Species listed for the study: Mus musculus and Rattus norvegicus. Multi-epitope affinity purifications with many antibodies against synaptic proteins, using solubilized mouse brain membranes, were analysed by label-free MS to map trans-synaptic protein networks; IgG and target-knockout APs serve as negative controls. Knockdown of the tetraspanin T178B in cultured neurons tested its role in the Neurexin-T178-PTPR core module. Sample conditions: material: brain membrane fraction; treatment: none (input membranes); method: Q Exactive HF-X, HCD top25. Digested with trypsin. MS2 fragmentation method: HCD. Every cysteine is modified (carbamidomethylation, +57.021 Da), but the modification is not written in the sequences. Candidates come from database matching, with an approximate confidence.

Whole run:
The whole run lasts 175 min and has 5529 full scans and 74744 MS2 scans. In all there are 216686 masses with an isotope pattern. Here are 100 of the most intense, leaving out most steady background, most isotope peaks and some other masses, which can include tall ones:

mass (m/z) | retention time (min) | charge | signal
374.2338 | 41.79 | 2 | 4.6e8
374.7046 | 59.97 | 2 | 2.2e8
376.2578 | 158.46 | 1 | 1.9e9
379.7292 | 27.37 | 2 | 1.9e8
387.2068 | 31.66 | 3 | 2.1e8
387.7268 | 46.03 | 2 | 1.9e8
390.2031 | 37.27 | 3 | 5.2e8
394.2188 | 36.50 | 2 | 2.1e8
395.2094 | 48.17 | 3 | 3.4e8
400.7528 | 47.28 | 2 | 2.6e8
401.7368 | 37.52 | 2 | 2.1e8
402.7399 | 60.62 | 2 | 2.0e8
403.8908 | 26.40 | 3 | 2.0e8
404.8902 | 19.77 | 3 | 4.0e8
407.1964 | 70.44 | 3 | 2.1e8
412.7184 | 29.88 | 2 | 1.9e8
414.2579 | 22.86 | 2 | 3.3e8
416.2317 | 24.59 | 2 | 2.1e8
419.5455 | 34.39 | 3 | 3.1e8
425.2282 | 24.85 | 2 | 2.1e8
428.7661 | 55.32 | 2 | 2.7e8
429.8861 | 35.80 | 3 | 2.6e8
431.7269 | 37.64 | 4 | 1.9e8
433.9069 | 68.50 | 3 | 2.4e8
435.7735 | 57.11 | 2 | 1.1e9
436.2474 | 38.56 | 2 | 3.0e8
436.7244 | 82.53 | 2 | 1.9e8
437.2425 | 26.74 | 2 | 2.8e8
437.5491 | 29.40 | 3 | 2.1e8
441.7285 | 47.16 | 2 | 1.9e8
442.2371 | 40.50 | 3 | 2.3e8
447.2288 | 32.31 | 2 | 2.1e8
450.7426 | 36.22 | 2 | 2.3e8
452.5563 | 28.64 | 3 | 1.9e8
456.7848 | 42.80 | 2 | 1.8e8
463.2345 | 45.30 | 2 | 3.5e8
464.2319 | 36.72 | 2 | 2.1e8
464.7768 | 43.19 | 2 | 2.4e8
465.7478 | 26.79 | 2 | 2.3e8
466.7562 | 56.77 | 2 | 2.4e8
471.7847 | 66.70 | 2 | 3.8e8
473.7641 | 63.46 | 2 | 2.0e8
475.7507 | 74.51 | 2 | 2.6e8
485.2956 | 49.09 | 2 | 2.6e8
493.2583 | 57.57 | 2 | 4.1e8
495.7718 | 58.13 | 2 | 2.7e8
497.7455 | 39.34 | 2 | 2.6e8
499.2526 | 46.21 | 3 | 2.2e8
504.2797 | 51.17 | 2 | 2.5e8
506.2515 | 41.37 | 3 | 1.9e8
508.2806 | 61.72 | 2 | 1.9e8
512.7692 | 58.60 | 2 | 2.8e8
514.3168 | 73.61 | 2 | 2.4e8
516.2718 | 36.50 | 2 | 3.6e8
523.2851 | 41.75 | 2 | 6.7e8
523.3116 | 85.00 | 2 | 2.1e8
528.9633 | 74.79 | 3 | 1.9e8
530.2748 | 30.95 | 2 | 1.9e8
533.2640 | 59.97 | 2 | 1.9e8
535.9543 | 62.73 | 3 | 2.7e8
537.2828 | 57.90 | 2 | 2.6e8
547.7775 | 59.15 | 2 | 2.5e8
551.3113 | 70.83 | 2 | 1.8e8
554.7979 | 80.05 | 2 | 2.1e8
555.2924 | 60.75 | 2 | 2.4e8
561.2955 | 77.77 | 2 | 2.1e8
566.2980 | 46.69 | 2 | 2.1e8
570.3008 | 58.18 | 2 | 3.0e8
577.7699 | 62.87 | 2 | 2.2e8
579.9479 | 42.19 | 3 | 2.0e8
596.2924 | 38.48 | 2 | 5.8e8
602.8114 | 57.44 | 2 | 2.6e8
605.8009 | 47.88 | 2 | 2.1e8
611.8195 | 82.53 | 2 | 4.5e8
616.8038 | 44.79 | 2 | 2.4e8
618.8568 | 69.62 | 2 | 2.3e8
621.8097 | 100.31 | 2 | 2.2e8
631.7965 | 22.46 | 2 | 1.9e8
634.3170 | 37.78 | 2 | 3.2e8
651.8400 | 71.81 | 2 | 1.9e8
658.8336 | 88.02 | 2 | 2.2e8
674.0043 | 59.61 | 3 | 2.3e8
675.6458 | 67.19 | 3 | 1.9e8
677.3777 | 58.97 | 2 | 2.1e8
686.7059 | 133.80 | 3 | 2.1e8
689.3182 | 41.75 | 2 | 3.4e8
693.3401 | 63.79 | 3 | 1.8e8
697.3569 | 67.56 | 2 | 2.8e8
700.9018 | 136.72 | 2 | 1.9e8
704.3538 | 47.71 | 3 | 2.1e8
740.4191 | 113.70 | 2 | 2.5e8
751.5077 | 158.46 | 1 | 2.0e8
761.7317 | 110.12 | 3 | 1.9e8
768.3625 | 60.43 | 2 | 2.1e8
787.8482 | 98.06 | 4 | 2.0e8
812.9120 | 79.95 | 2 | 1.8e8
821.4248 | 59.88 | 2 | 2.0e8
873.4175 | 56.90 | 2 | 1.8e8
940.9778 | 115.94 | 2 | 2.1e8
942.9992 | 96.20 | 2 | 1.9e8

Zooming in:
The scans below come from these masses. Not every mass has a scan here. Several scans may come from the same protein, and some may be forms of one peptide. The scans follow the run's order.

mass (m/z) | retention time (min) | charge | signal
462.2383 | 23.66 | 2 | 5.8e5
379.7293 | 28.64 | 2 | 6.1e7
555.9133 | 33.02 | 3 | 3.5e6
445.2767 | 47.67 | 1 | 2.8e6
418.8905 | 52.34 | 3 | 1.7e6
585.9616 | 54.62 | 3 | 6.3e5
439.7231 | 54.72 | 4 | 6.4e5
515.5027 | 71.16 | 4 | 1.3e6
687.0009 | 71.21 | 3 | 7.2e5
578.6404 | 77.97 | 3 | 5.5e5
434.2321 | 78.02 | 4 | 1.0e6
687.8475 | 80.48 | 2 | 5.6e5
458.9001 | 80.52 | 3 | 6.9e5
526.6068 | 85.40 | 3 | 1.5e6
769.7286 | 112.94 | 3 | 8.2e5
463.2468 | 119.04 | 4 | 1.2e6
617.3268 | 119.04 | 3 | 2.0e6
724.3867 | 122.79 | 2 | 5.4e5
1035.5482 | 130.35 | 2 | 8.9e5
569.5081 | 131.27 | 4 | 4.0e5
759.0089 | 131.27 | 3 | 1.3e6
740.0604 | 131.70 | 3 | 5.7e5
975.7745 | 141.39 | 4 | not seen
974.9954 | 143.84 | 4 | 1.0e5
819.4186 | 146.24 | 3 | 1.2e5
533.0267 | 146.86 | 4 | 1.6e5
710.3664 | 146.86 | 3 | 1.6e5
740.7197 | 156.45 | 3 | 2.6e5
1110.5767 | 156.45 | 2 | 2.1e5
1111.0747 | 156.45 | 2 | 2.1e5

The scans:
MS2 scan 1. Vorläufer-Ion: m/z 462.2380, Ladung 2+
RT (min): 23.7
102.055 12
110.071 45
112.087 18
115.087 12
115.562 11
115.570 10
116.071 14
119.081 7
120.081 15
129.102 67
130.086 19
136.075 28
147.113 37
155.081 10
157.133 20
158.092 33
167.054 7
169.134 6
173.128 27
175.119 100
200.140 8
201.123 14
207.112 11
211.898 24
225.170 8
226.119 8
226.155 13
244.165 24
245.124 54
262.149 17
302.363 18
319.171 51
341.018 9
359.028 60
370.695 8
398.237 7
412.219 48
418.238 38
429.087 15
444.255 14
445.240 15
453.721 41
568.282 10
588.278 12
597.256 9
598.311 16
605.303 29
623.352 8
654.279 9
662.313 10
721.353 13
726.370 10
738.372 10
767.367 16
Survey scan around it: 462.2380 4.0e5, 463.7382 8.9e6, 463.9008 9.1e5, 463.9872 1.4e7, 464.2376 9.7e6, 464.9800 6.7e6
Proposed peptide: RLGYDGSR
P(correct): 0.95
Peak labels: 175.12 y1 | 262.15 y2 | 319.17 y3 | 597.26 y5 | 654.28 y6 | 767.37 y7 | 605.30 b5 | 662.31 b6 | 158.09 y1-NH3 | 245.12 y2-NH3 | 588.28 b5-NH3 | 453.72 parent-NH3^2 | 112.09 immonium R-NH3 | 136.08 immonium Y

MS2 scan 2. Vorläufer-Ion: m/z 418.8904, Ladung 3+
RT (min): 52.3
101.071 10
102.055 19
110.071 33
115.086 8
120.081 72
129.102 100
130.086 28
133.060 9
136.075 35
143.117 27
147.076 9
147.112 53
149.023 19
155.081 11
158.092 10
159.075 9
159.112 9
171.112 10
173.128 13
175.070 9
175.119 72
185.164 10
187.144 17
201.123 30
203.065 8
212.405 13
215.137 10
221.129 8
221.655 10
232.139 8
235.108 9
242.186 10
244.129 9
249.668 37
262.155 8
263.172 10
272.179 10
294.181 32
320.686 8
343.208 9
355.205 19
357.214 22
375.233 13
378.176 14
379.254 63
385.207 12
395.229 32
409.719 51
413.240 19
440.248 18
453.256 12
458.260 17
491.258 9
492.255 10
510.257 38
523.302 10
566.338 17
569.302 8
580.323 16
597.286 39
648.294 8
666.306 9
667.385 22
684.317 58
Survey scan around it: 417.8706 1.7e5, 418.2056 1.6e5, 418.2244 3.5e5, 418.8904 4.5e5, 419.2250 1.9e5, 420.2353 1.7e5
Proposed peptide: LKDLTSSDTFK
P(correct): 0.95
Peak labels: 147.11 y1 | 294.18 y2 | 395.23 y3 | 510.26 y4 | 597.29 y5 | 684.32 y6 | 242.19 b2 | 357.21 b3 | 129.10 y1-H2O | 130.09 y1-NH3 | 666.31 y6-H2O | 320.69 b6-H2O^2 | 458.26 internal KDLT | 120.08 immonium F

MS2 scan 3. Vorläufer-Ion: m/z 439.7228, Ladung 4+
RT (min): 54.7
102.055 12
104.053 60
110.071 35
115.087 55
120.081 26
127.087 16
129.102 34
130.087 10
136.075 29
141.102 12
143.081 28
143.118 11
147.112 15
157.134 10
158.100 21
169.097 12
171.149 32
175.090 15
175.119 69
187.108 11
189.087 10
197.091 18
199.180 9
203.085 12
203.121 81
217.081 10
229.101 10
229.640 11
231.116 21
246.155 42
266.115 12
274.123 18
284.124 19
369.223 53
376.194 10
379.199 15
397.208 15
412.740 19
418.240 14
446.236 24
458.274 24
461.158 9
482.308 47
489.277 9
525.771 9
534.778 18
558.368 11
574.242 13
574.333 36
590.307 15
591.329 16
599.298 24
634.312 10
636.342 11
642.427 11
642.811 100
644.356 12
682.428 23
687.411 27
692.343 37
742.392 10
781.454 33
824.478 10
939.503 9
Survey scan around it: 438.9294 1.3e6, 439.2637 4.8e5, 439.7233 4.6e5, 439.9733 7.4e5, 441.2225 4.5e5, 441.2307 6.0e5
Proposed peptide: AAMVVSEEDHLKAEAR
P(correct): 0.99
Peak labels: 175.12 y1 | 246.16 y2 | 446.24 y4 | 574.33 y5 | 687.41 y6 | 824.48 y7 | 412.74 y7^2 | 939.50 y8 | 534.78 y9^2 | 599.30 y10^2 | 642.81 y11^2 | 692.34 y12^2 | 143.08 b2 | 274.12 b3 | 525.77 y9-H2O^2 | 115.09 a2 | 169.10 internal VS-H2O | 175.09 internal AM-CO | 187.11 internal VS | 189.09 internal SE-CO | 203.09 internal AM | 203.12 internal MV-CO | 217.08 internal SE | 231.12 internal MV | 461.16 internal SEED | 102.06 immonium E | 104.05 immonium M | 110.07 immonium H

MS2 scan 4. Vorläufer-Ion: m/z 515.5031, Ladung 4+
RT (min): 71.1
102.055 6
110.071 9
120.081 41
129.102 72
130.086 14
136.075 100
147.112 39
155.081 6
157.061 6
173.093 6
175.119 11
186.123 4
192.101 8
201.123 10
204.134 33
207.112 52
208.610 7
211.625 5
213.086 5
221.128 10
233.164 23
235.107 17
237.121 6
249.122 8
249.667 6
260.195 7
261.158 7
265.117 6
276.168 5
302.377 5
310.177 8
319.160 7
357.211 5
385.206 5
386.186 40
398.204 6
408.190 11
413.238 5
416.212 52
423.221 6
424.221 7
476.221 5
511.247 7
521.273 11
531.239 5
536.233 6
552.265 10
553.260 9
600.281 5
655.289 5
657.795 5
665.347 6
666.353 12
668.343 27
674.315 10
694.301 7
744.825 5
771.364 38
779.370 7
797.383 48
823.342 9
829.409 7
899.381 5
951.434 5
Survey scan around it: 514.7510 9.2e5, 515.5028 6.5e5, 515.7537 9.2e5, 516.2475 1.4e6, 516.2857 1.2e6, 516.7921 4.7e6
Proposed peptide: LKDLTSSDTFKEYDPDGK
P(correct): 0.99
Peak labels: 147.11 y1 | 204.13 y2 | 319.16 y3 | 416.21 y4 | 208.61 y4^2 | 531.24 y5 | 694.30 y6 | 823.34 y7 | 951.43 y8 | 476.22 y8^2 | 600.28 y10^2 | 657.80 y11^2 | 744.83 y13^2 | 357.21 b3 | 129.10 y1-H2O | 130.09 y1-NH3 | 186.12 y2-H2O | 398.20 y4-H2O | 511.25 parent-NH3^4 | 536.23 internal KEYD | 102.06 immonium E | 120.08 immonium F | 136.08 immonium Y

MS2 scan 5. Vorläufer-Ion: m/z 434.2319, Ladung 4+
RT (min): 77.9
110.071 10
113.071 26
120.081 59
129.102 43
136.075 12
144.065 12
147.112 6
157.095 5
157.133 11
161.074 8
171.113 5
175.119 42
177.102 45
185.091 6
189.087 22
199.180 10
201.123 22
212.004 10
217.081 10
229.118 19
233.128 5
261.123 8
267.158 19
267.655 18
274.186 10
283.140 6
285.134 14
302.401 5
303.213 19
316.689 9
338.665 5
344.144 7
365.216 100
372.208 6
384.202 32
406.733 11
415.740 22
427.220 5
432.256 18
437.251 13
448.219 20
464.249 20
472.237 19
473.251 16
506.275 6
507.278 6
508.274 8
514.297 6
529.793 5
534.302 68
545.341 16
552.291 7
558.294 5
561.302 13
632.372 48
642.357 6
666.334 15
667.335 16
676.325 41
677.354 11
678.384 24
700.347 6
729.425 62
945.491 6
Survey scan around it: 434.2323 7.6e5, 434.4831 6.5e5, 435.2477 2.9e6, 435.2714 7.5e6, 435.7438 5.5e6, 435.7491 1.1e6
Proposed peptide: GFKDLDLDTPSIEKR
P(correct): 0.99
Peak labels: 175.12 y1 | 303.21 y2 | 432.26 y3 | 545.34 y4 | 632.37 y5 | 316.69 y5^2 | 729.43 y6 | 365.22 y6^2 | 415.74 y7^2 | 945.49 y8 | 473.25 y8^2 | 529.79 y9^2 | 448.22 b4 | 561.30 b5 | 676.33 b6 | 338.67 b6^2 | 406.73 y7-H2O^2 | 464.25 y8-H2O^2 | 177.10 a2 | 157.10 internal PS-CO | 185.09 internal PS | 189.09 internal DT-CO | 201.12 internal SI | 217.08 internal DT | 229.12 internal DL | 344.14 internal DLD | 427.22 internal LDTP | 472.24 internal KDLD | 120.08 immonium F

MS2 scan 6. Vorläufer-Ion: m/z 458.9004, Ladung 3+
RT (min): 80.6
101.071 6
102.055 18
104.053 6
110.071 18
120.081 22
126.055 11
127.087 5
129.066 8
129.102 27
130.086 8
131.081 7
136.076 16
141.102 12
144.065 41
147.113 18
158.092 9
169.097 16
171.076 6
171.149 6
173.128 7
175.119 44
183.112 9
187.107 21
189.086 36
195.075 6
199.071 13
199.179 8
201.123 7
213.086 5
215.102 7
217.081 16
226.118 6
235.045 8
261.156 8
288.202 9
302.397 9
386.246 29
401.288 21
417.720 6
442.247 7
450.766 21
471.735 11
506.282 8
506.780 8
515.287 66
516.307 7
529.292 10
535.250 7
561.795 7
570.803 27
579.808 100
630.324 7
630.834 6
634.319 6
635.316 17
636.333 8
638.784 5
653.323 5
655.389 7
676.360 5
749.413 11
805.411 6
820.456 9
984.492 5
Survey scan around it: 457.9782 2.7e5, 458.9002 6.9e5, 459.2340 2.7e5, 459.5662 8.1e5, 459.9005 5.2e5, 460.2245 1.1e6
Proposed peptide: DTEEEVRDIIR
P(correct): 0.99
Peak labels: 175.12 y1 | 288.20 y2 | 401.29 y3 | 386.25 y6^2 | 450.77 y7^2 | 515.29 y8^2 | 579.81 y9^2 | 217.08 b2 | 158.09 y1-NH3 | 655.39 y5-NH3 | 506.28 y8-H2O^2 | 570.80 y9-H2O^2 | 199.07 b2-H2O | 189.09 a2 | 102.06 immonium E | 506.78 y8-H2O^2 isotope

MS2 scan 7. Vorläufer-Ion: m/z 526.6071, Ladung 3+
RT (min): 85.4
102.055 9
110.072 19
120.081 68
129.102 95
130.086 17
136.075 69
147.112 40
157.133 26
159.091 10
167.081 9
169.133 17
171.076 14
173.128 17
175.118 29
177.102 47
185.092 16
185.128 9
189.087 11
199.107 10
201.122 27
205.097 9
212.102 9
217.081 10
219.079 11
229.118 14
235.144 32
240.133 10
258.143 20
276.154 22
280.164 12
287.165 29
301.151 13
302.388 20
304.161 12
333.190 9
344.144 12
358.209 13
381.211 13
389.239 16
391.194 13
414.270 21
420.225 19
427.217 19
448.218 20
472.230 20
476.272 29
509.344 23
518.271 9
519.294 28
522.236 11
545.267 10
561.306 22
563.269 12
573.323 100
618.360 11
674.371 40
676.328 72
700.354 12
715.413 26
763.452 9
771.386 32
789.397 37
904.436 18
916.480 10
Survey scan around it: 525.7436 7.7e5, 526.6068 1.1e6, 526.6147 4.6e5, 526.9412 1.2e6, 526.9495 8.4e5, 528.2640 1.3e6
Compared with scan 5, this peptide measures about 156.10 Da lighter. Recurring here: that scan's b4, b5 and b6. Shifted by that mass: that scan's y2 to 147.11 (y1 here), y3 to 276.15 (y2 here), y4 to 389.24 (y3 here), y5 to 476.27 (y4 here), y6 to 573.32 (y5 here).
Proposed peptide: GFKDLDLDTPSIEK
P(correct): 0.99
Peak labels: 147.11 y1 | 276.15 y2 | 389.24 y3 | 476.27 y4 | 573.32 y5 | 287.17 y5^2 | 674.37 y6 | 205.10 b2 | 333.19 b3 | 448.22 b4 | 561.31 b5 | 676.33 b6 | 904.44 b8 | 129.10 y1-H2O | 130.09 y1-NH3 | 258.14 y2-H2O | 177.10 a2 | 420.23 a4 | 789.40 parent^2 | 167.08 internal PS-H2O | 173.13 internal SI-CO | 185.09 internal PS | 189.09 internal DT-CO | 199.11 internal TP | 201.12 internal SI | 217.08 internal DT | 229.12 internal DL | 344.14 internal DLD | 391.19 internal FKD | 427.22 internal LDTP | 102.06 immonium E | 120.08 immonium F

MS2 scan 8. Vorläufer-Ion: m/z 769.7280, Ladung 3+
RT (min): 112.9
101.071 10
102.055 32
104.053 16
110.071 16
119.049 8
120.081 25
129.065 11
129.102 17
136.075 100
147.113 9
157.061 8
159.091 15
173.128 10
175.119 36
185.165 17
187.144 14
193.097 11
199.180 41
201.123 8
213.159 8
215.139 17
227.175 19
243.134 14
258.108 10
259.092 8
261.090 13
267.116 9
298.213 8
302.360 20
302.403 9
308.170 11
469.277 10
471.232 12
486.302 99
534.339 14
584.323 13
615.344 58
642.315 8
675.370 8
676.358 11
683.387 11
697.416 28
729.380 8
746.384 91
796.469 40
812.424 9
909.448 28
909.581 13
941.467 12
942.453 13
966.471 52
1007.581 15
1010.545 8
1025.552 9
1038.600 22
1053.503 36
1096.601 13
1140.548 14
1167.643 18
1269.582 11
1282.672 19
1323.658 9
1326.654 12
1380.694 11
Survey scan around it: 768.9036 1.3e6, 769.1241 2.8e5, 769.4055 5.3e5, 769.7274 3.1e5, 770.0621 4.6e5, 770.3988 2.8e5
Proposed peptide: IIAVHYVLEESSGYMEPTLR
P(correct): 0.99
Peak labels: 175.12 y1 | 486.30 y4 | 615.34 y5 | 746.38 y6 | 909.45 y7 | 966.47 y8 | 1053.50 y9 | 1140.55 y10 | 1269.58 y11 | 227.18 b2 | 298.21 b3 | 534.34 b5 | 796.47 b7 | 1038.60 b9 | 1167.64 b10 | 584.32 b10^2 | 469.28 y4-NH3 | 199.18 a2 | 185.17 internal VL-CO | 187.14 internal TL-CO | 213.16 internal VL | 215.14 internal TL | 243.13 internal LE | 259.09 internal EE | 261.09 internal ME | 308.17 internal AVH | 471.23 internal AVHY | 102.06 immonium E | 104.05 immonium M | 110.07 immonium H | 136.08 immonium Y

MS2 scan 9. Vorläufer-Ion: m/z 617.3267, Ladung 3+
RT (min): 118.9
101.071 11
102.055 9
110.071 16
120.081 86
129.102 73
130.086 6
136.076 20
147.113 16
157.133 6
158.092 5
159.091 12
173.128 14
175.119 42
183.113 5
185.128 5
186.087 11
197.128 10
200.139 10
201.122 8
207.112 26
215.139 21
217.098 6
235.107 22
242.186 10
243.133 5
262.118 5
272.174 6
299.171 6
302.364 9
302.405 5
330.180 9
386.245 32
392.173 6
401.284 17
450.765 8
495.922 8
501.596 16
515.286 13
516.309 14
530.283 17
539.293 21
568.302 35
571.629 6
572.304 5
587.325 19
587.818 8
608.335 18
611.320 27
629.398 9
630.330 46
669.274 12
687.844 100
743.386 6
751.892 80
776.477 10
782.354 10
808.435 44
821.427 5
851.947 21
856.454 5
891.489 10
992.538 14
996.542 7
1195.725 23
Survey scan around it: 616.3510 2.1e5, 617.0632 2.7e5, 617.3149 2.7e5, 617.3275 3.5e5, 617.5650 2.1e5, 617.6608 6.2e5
Relative to scan 6, this peptide measures about 475.28 Da heavier. Recurring here: that scan's y1, y3, y6^2, y7^2 and y8^2.
Proposed peptide: FSLKDTEEEVRDIIR
P(correct): 0.99
Peak labels: 175.12 y1 | 401.28 y3 | 516.31 y4 | 386.25 y6^2 | 450.77 y7^2 | 515.29 y8^2 | 630.33 y10^2 | 687.84 y11^2 | 751.89 y12^2 | 501.60 y12^3 | 808.44 y13^2 | 539.29 y13^3 | 851.95 y14^2 | 568.30 y14^3 | 235.11 b2 | 158.09 y1-NH3 | 743.39 y12-NH3^2 | 217.10 b2-H2O | 330.18 b3-H2O | 207.11 a2 | 611.32 parent-H2O^3 | 173.13 internal SL-CO | 183.11 internal SL-H2O | 201.12 internal SL | 242.19 internal LK | 102.06 immonium E | 120.08 immonium F

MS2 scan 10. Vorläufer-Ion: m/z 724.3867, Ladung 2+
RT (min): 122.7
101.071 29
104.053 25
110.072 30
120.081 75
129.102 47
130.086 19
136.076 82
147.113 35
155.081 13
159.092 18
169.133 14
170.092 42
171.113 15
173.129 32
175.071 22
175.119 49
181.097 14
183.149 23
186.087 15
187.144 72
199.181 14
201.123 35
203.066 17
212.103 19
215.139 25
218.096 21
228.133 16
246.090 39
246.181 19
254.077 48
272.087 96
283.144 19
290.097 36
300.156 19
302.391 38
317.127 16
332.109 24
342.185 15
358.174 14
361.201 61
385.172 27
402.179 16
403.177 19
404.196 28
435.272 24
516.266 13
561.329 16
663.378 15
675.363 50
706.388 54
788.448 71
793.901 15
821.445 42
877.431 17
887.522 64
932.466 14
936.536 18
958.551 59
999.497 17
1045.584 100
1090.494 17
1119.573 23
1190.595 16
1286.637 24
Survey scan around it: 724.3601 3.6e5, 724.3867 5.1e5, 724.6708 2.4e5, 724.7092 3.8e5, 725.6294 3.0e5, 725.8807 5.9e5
Proposed peptide: DSSLSAVLNSIDVK
P(correct): 0.99
Peak labels: 147.11 y1 | 246.18 y2 | 361.20 y3 | 561.33 y5 | 675.36 y6 | 788.45 y7 | 887.52 y8 | 958.55 y9 | 1045.58 y10 | 203.07 b2 | 290.10 b3 | 403.18 b4 | 129.10 y1-H2O | 130.09 y1-NH3 | 272.09 b3-H2O | 385.17 b4-H2O | 175.07 a2

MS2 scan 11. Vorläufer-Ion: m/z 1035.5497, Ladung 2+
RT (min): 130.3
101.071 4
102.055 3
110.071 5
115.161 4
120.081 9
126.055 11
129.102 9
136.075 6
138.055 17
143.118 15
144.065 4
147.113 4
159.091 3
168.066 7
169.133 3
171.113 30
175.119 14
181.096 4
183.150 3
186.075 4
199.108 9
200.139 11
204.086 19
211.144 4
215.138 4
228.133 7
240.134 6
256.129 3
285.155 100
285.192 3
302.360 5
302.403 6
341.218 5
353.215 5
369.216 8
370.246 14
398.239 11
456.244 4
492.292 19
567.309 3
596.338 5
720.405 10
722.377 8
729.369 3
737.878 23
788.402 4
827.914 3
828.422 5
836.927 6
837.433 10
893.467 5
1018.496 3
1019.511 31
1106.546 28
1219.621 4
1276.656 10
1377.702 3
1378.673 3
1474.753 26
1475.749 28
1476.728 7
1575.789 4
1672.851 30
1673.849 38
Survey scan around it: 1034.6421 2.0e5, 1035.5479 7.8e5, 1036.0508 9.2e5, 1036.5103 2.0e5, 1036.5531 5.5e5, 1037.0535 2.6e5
Proposed peptide: GINLPTPTGLSPSDLDAFVR
P(correct): 0.99
Peak labels: 175.12 y1 | 492.29 y4 | 720.41 y6 | 1019.51 y9 | 1106.55 y10 | 1219.62 y11 | 1276.66 y12 | 1377.70 y13 | 1474.75 y14 | 737.88 y14^2 | 1575.79 y15 | 788.40 y15^2 | 1672.85 y16 | 836.93 y16^2 | 893.47 y17^2 | 171.11 b2 | 285.16 b3 | 398.24 b4 | 596.34 b6 | 729.37 y14-NH3^2 | 827.91 y16-H2O^2 | 828.42 y16-NH3^2 | 143.12 a2 | 370.25 a4 | 181.10 internal PT-H2O | 183.15 internal LP-CO | 199.11 internal PT | 200.14 internal IN-CO | 211.14 internal LP | 228.13 internal IN | 256.13 internal PTG | 341.22 internal INL | 369.22 internal PTGL | 456.24 internal PTGLS | 567.31 internal PTPTGL | 120.08 immonium F | 837.43 y16^2 isotope | 1475.75 y14 isotope | 1476.73 y14 2nd isotope | 1673.85 y16 isotope

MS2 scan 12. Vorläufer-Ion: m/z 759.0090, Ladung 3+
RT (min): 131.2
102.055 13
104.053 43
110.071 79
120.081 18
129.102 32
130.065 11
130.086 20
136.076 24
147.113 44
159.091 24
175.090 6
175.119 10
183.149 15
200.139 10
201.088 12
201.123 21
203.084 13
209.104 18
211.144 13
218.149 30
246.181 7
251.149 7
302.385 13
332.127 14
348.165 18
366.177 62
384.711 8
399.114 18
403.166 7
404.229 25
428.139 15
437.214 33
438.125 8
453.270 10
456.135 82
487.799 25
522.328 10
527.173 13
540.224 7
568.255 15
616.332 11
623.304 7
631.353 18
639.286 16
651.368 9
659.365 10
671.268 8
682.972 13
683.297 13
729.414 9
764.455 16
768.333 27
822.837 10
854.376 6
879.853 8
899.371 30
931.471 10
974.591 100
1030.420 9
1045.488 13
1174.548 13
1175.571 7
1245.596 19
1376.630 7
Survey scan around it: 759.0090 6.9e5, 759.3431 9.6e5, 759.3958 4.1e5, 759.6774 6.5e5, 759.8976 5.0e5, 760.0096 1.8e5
Proposed peptide: DLHAMAEMMAENYHNIWAK
P(correct): 0.99
Peak labels: 147.11 y1 | 218.15 y2 | 404.23 y3 | 631.35 y5 | 384.71 y6^2 | 931.47 y7 | 1174.55 y9 | 1245.60 y10 | 623.30 y10^2 | 1376.63 y11 | 854.38 y14^2 | 682.97 y17^3 | 366.18 b3 | 437.21 b4 | 568.26 b5 | 639.29 b6 | 768.33 b7 | 899.37 b8 | 1030.42 b9 | 822.84 b14^2 | 879.85 b15^2 | 129.10 y1-H2O | 130.09 y1-NH3 | 200.14 y2-H2O | 348.17 b3-H2O | 201.12 a2 | 175.09 internal AM-CO | 201.09 internal AE | 203.08 internal AM | 209.10 internal HA | 251.15 internal LH | 332.13 internal MAE | 403.17 internal AMAE | 102.06 immonium E | 104.05 immonium M | 110.07 immonium H | 136.08 immonium Y | 159.09 immonium W | 683.30 y17^3 isotope | 1175.57 y9 isotope
Likely also present: QDDGGAPILEYIVK (2+), giving 246.18 y2 | 522.33 y4 | 651.37 y5 | 764.46 y6 | 974.59 y8

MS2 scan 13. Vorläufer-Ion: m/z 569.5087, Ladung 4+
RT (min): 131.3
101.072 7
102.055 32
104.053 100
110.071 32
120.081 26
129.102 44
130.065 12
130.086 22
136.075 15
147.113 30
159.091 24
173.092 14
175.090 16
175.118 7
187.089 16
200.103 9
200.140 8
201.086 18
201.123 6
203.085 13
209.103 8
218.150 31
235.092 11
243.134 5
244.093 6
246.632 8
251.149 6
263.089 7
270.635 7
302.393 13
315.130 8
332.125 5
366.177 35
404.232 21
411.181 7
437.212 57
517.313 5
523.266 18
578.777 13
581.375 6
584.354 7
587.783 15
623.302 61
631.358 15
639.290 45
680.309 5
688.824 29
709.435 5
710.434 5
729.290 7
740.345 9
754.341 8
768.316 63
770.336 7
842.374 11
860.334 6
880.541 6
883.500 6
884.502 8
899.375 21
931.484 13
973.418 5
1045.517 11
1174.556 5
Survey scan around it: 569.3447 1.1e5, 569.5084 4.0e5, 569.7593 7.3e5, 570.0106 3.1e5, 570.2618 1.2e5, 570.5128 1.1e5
The same neutral mass as scan 12, at another charge and at about the same time. Recurring here: scan 12's b8, y1, y2, y3, y5, y7, y9 and y10^2.
Proposed peptide: DLHAMAEMMAENYHNIWAK
P(correct): 0.99
Peak labels: 147.11 y1 | 218.15 y2 | 404.23 y3 | 517.31 y4 | 631.36 y5 | 931.48 y7 | 1045.52 y8 | 523.27 y8^2 | 1174.56 y9 | 587.78 y9^2 | 623.30 y10^2 | 688.82 y11^2 | 754.34 y12^2 | 366.18 b3 | 437.21 b4 | 639.29 b6 | 899.38 b8 | 129.10 y1-H2O | 130.09 y1-NH3 | 200.14 y2-H2O | 578.78 y9-H2O^2 | 680.31 y11-NH3^2 | 201.12 a2 | 173.09 internal AE-CO | 175.09 internal AM-CO | 201.09 internal AE | 203.09 internal AM | 209.10 internal HA | 235.09 internal MM-CO | 244.09 internal EN | 251.15 internal LH | 263.09 internal MM | 315.13 internal AEN | 332.13 internal MAE | 411.18 internal HAMA | 102.06 immonium E | 104.05 immonium M | 110.07 immonium H | 136.08 immonium Y | 159.09 immonium W

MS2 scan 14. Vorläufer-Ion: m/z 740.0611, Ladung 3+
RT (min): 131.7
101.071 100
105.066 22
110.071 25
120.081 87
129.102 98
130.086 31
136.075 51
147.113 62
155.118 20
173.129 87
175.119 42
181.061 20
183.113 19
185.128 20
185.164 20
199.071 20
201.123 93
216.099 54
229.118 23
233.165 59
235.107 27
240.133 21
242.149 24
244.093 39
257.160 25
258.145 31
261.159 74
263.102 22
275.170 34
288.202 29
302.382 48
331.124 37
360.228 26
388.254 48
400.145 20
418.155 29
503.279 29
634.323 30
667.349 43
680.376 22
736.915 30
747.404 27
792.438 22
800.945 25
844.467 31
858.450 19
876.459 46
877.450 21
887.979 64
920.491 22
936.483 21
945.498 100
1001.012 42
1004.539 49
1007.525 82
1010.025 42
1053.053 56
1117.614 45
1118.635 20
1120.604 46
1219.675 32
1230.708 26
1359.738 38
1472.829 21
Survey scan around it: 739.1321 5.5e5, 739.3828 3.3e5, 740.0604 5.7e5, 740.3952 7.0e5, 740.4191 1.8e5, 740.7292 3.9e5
Proposed peptide: LSQDSSQIELLKELMDLQK
P(correct): 0.99
Peak labels: 147.11 y1 | 275.17 y2 | 388.25 y3 | 503.28 y4 | 634.32 y5 | 747.40 y6 | 876.46 y7 | 1004.54 y8 | 1117.61 y9 | 1230.71 y10 | 1359.74 y11 | 680.38 y11^2 | 1472.83 y12 | 736.92 y12^2 | 800.95 y13^2 | 844.47 y14^2 | 887.98 y15^2 | 945.50 y16^2 | 1053.05 y18^2 | 201.12 b2 | 858.45 b15^2 | 129.10 y1-H2O | 130.09 y1-NH3 | 257.16 y2-H2O | 258.15 y2-NH3 | 792.44 y13-NH3^2 | 936.48 y16-H2O^2 | 1001.01 y17-NH3^2 | 183.11 b2-H2O | 173.13 a2 | 216.10 internal SQ | 229.12 internal DL | 242.15 internal QI | 244.09 internal QD | 331.12 internal SQD | 418.16 internal SQDS | 101.07 immonium Q | 877.45 y7 isotope | 1118.64 y9 isotope

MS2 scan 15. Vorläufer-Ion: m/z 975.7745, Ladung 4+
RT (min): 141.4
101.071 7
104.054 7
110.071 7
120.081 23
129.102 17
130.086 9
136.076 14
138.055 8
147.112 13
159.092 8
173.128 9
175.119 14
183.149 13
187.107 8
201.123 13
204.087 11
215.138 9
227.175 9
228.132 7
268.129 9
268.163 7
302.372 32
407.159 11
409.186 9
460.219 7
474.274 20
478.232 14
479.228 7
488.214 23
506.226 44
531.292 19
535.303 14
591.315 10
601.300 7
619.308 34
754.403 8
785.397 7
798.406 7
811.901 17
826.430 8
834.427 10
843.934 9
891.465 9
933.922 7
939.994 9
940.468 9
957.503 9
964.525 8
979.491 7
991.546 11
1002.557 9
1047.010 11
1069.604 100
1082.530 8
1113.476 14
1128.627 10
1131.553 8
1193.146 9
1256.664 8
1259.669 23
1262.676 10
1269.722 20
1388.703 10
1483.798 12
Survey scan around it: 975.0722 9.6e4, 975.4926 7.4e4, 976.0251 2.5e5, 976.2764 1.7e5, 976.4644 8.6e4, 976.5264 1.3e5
Proposed peptide: not identified

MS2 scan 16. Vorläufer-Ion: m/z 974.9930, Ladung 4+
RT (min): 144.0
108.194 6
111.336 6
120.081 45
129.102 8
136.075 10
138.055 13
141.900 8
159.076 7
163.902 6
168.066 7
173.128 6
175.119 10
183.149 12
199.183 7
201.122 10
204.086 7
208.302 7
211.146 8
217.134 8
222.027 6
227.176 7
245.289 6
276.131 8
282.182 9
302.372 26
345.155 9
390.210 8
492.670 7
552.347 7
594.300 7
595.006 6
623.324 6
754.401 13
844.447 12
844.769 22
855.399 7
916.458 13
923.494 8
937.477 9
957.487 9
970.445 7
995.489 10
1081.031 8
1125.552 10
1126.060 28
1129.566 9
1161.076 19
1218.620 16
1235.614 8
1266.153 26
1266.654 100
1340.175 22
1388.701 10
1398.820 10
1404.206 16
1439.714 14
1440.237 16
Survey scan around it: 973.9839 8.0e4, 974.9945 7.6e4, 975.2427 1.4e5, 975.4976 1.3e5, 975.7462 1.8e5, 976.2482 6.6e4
Proposed peptide: SALGECLAAFAGAFPIAFLETHLDKHNVYSIYNTR
P(correct): 0.90
Peak labels: 175.12 y1 | 390.21 y3 | 916.46 y7 | 1129.57 y9 | 1266.65 y10 | 995.49 y16^2 | 1125.55 y18^2 | 1161.08 y19^2 | 1266.15 y21^2 | 844.45 y21^3 | 159.08 b2 | 923.49 b26^3 | 855.40 b9-H2O | 173.13 internal SI-CO | 183.15 internal PI-CO | 201.12 internal SI | 211.15 internal PI | 276.13 internal FAG | 282.18 internal PIA | 345.16 internal CLA | 120.08 immonium F | 136.08 immonium Y | 844.77 y21^3 isotope

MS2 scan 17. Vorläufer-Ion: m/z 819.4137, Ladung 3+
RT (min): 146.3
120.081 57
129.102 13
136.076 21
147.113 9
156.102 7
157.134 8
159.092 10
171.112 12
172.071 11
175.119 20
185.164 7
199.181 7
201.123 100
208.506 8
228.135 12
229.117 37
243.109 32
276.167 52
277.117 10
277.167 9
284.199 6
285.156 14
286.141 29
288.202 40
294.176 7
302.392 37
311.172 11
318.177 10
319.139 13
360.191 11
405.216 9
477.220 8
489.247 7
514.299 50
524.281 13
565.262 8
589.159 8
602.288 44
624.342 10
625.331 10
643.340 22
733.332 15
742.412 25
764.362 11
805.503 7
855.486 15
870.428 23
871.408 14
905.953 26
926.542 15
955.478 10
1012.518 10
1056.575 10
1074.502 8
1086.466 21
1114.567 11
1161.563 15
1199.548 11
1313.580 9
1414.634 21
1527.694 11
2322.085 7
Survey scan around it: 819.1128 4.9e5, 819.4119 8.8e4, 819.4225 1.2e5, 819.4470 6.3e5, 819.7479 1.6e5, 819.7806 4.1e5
Proposed peptide: DIGFNVAVLLTNLSEHMPNDTR
P(correct): 0.99
Peak labels: 175.12 y1 | 276.17 y2 | 602.29 y5 | 733.33 y6 | 1086.47 y9 | 1199.55 y10 | 1313.58 y11 | 1414.63 y12 | 1527.69 y13 | 764.36 y13^2 | 870.43 y15^2 | 905.95 y16^2 | 955.48 y17^2 | 1012.52 y18^2 | 1114.57 y20^2 | 229.12 b2 | 286.14 b3 | 201.12 a2 | 171.11 internal IG | 228.14 internal NL | 284.20 internal AVL | 285.16 internal NVA | 318.18 internal IGF | 319.14 internal GFN | 120.08 immonium F | 277.17 y2 isotope

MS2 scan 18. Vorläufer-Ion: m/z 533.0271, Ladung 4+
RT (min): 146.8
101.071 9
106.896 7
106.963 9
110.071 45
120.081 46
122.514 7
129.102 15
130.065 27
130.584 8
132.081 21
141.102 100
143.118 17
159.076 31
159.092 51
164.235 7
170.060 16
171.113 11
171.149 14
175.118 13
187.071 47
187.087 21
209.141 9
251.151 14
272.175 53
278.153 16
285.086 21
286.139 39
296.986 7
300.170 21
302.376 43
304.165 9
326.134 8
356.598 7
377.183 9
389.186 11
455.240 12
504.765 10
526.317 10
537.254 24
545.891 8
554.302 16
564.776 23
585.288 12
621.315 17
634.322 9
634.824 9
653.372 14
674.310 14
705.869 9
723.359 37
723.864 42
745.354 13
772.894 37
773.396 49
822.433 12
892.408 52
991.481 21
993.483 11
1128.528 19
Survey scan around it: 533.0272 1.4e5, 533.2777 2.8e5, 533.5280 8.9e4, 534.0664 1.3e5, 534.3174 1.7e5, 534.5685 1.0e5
Proposed peptide: LWDAVVGFLHVFAHMQMK
P(correct): 0.99
Peak labels: 278.15 y2 | 537.25 y4 | 674.31 y5 | 745.35 y6 | 892.41 y7 | 991.48 y8 | 1128.53 y9 | 564.78 y9^2 | 621.32 y10^2 | 723.36 y12^2 | 772.89 y13^2 | 822.43 y14^2 | 300.17 b2 | 129.10 y1-H2O | 389.19 y3-NH3 | 272.18 a2 | 143.12 internal AV-CO | 159.08 internal DA-CO | 171.11 internal AV | 187.07 internal DA | 251.15 internal LH | 286.14 internal DAV | 304.17 internal VGF | 455.24 internal GFLH | 101.07 immonium Q | 110.07 immonium H | 120.08 immonium F | 159.09 immonium W | 723.86 y12^2 isotope | 773.40 y13^2 isotope

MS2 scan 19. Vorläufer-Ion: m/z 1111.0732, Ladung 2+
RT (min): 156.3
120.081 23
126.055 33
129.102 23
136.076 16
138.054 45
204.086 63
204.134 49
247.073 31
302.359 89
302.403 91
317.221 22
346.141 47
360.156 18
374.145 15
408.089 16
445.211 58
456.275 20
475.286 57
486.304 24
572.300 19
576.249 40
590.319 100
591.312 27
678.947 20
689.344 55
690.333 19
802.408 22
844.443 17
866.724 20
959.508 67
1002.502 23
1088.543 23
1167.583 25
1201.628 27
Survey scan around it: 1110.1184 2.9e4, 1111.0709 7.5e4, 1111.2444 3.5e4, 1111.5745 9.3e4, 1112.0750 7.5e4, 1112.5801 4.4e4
Proposed peptide: DMVVMLLSMLEGNVVN[Deamidated]GTIGK
P(correct): 0.90
Peak labels: 204.13 y2 | 317.22 y3 | 475.29 y5 | 590.32 y6 | 959.51 y10 | 1088.54 y11 | 1201.63 y12 | 247.07 b2 | 346.14 b3 | 445.21 b4 | 576.25 b5 | 689.34 b6 | 802.41 b7 | 129.10 y1-H2O | 572.30 y6-H2O | 591.31 y6 isotope

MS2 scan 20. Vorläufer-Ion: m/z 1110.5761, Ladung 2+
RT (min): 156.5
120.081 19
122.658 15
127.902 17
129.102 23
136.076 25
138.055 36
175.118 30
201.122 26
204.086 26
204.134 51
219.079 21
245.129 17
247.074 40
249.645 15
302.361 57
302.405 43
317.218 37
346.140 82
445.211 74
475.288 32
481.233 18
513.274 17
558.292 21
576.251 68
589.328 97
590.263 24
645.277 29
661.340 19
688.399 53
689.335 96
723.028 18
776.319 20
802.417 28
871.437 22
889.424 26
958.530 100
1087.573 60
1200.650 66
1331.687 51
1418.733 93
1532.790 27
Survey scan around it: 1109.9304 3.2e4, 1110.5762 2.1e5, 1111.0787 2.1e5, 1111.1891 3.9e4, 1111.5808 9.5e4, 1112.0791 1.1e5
Against scan 19, the neutral mass is about 0.99 Da lighter. Shared peaks include scan 19's b3, b4, b5, b6, b7, y2, y3 and y5. Moved by the same mass: scan 19's y6 to 589.33, y10 to 958.53, y11 to 1087.57, y12 to 1200.65.
Proposed peptide: DMVVMLLSMLEGNVVNGTIGK
P(correct): 0.99
Peak labels: 204.13 y2 | 317.22 y3 | 475.29 y5 | 589.33 y6 | 688.40 y7 | 958.53 y10 | 1087.57 y11 | 1200.65 y12 | 1331.69 y13 | 1418.73 y14 | 247.07 b2 | 346.14 b3 | 445.21 b4 | 576.25 b5 | 689.34 b6 | 802.42 b7 | 129.10 y1-H2O | 871.44 b8-H2O | 219.08 a2 | 661.34 a6 | 201.12 internal LS | 245.13 internal ML

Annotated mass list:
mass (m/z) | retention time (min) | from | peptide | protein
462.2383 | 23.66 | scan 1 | RLGYDGSR | Cc2d1a
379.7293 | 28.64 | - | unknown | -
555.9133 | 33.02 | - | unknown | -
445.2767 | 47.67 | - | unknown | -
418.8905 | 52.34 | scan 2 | LKDLTSSDTFK | Ryr2 (or a close relative)
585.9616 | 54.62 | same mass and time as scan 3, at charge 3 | AAMVVSEEDHLKAEAR | Ryr2
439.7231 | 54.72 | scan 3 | AAMVVSEEDHLKAEAR | Ryr2
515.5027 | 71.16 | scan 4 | LKDLTSSDTFKEYDPDGK | Ryr2 (or a close relative)
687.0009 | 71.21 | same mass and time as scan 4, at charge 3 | LKDLTSSDTFKEYDPDGK | Ryr2 (or a close relative)
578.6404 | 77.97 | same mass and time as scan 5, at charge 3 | GFKDLDLDTPSIEKR | Ryr2
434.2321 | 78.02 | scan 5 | GFKDLDLDTPSIEKR | Ryr2
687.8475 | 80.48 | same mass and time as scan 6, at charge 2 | DTEEEVRDIIR | Ryr2
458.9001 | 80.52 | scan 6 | DTEEEVRDIIR | Ryr2
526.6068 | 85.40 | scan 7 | GFKDLDLDTPSIEK | Ryr2
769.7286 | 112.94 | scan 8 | IIAVHYVLEESSGYMEPTLR | Ryr2
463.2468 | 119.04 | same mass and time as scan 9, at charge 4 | FSLKDTEEEVRDIIR | Ryr2
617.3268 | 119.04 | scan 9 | FSLKDTEEEVRDIIR | Ryr2
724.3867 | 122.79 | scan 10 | DSSLSAVLNSIDVK | Ryr2
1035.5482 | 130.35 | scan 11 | GINLPTPTGLSPSDLDAFVR | Cc2d1a
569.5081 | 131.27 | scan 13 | DLHAMAEMMAENYHNIWAK | Ryr2
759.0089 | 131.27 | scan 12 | DLHAMAEMMAENYHNIWAK | Ryr2
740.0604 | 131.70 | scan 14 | LSQDSSQIELLKELMDLQK | Ryr2
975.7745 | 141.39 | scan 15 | unknown | -
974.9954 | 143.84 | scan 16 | SALGECLAAFAGAFPIAFLETHLDKHNVYSIYNTR | Ryr2
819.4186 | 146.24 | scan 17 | DIGFNVAVLLTNLSEHMPNDTR | Ryr2
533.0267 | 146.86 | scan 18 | LWDAVVGFLHVFAHMQMK | Ryr2
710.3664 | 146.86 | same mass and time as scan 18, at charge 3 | LWDAVVGFLHVFAHMQMK | Ryr2
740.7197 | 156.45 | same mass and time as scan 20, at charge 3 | DMVVMLLSMLEGNVVNGTIGK | Ryr2
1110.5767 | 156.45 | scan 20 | DMVVMLLSMLEGNVVNGTIGK | Ryr2
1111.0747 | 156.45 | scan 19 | DMVVMLLSMLEGNVVN[Deamidated]GTIGK | Ryr2

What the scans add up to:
- Scans 1 and 11: 2 peptides of Coiled-coil and C2 domain-containing protein 1A (Cc2d1a, Q8K1A6). These scans cover residues 657-676 and 914-921 of its 943 residues.
- Scans 2, 3, 4, 5, 6, 7, 8, 9, 10, 12, 13, 14, 16, 17, 18, 19 and 20: 15 peptides of Ryanodine receptor 2 (Ryr2, E9Q401). These scans cover residues 2835-2853, 2905-2919, 3152-3186, 3329-3344, 3495-3509, 3939-3996, 4022-4039, 4092-4113, 4553-4572 and 4690-4703 of its 4966 residues. 2 of the peptides could also come from a close relative.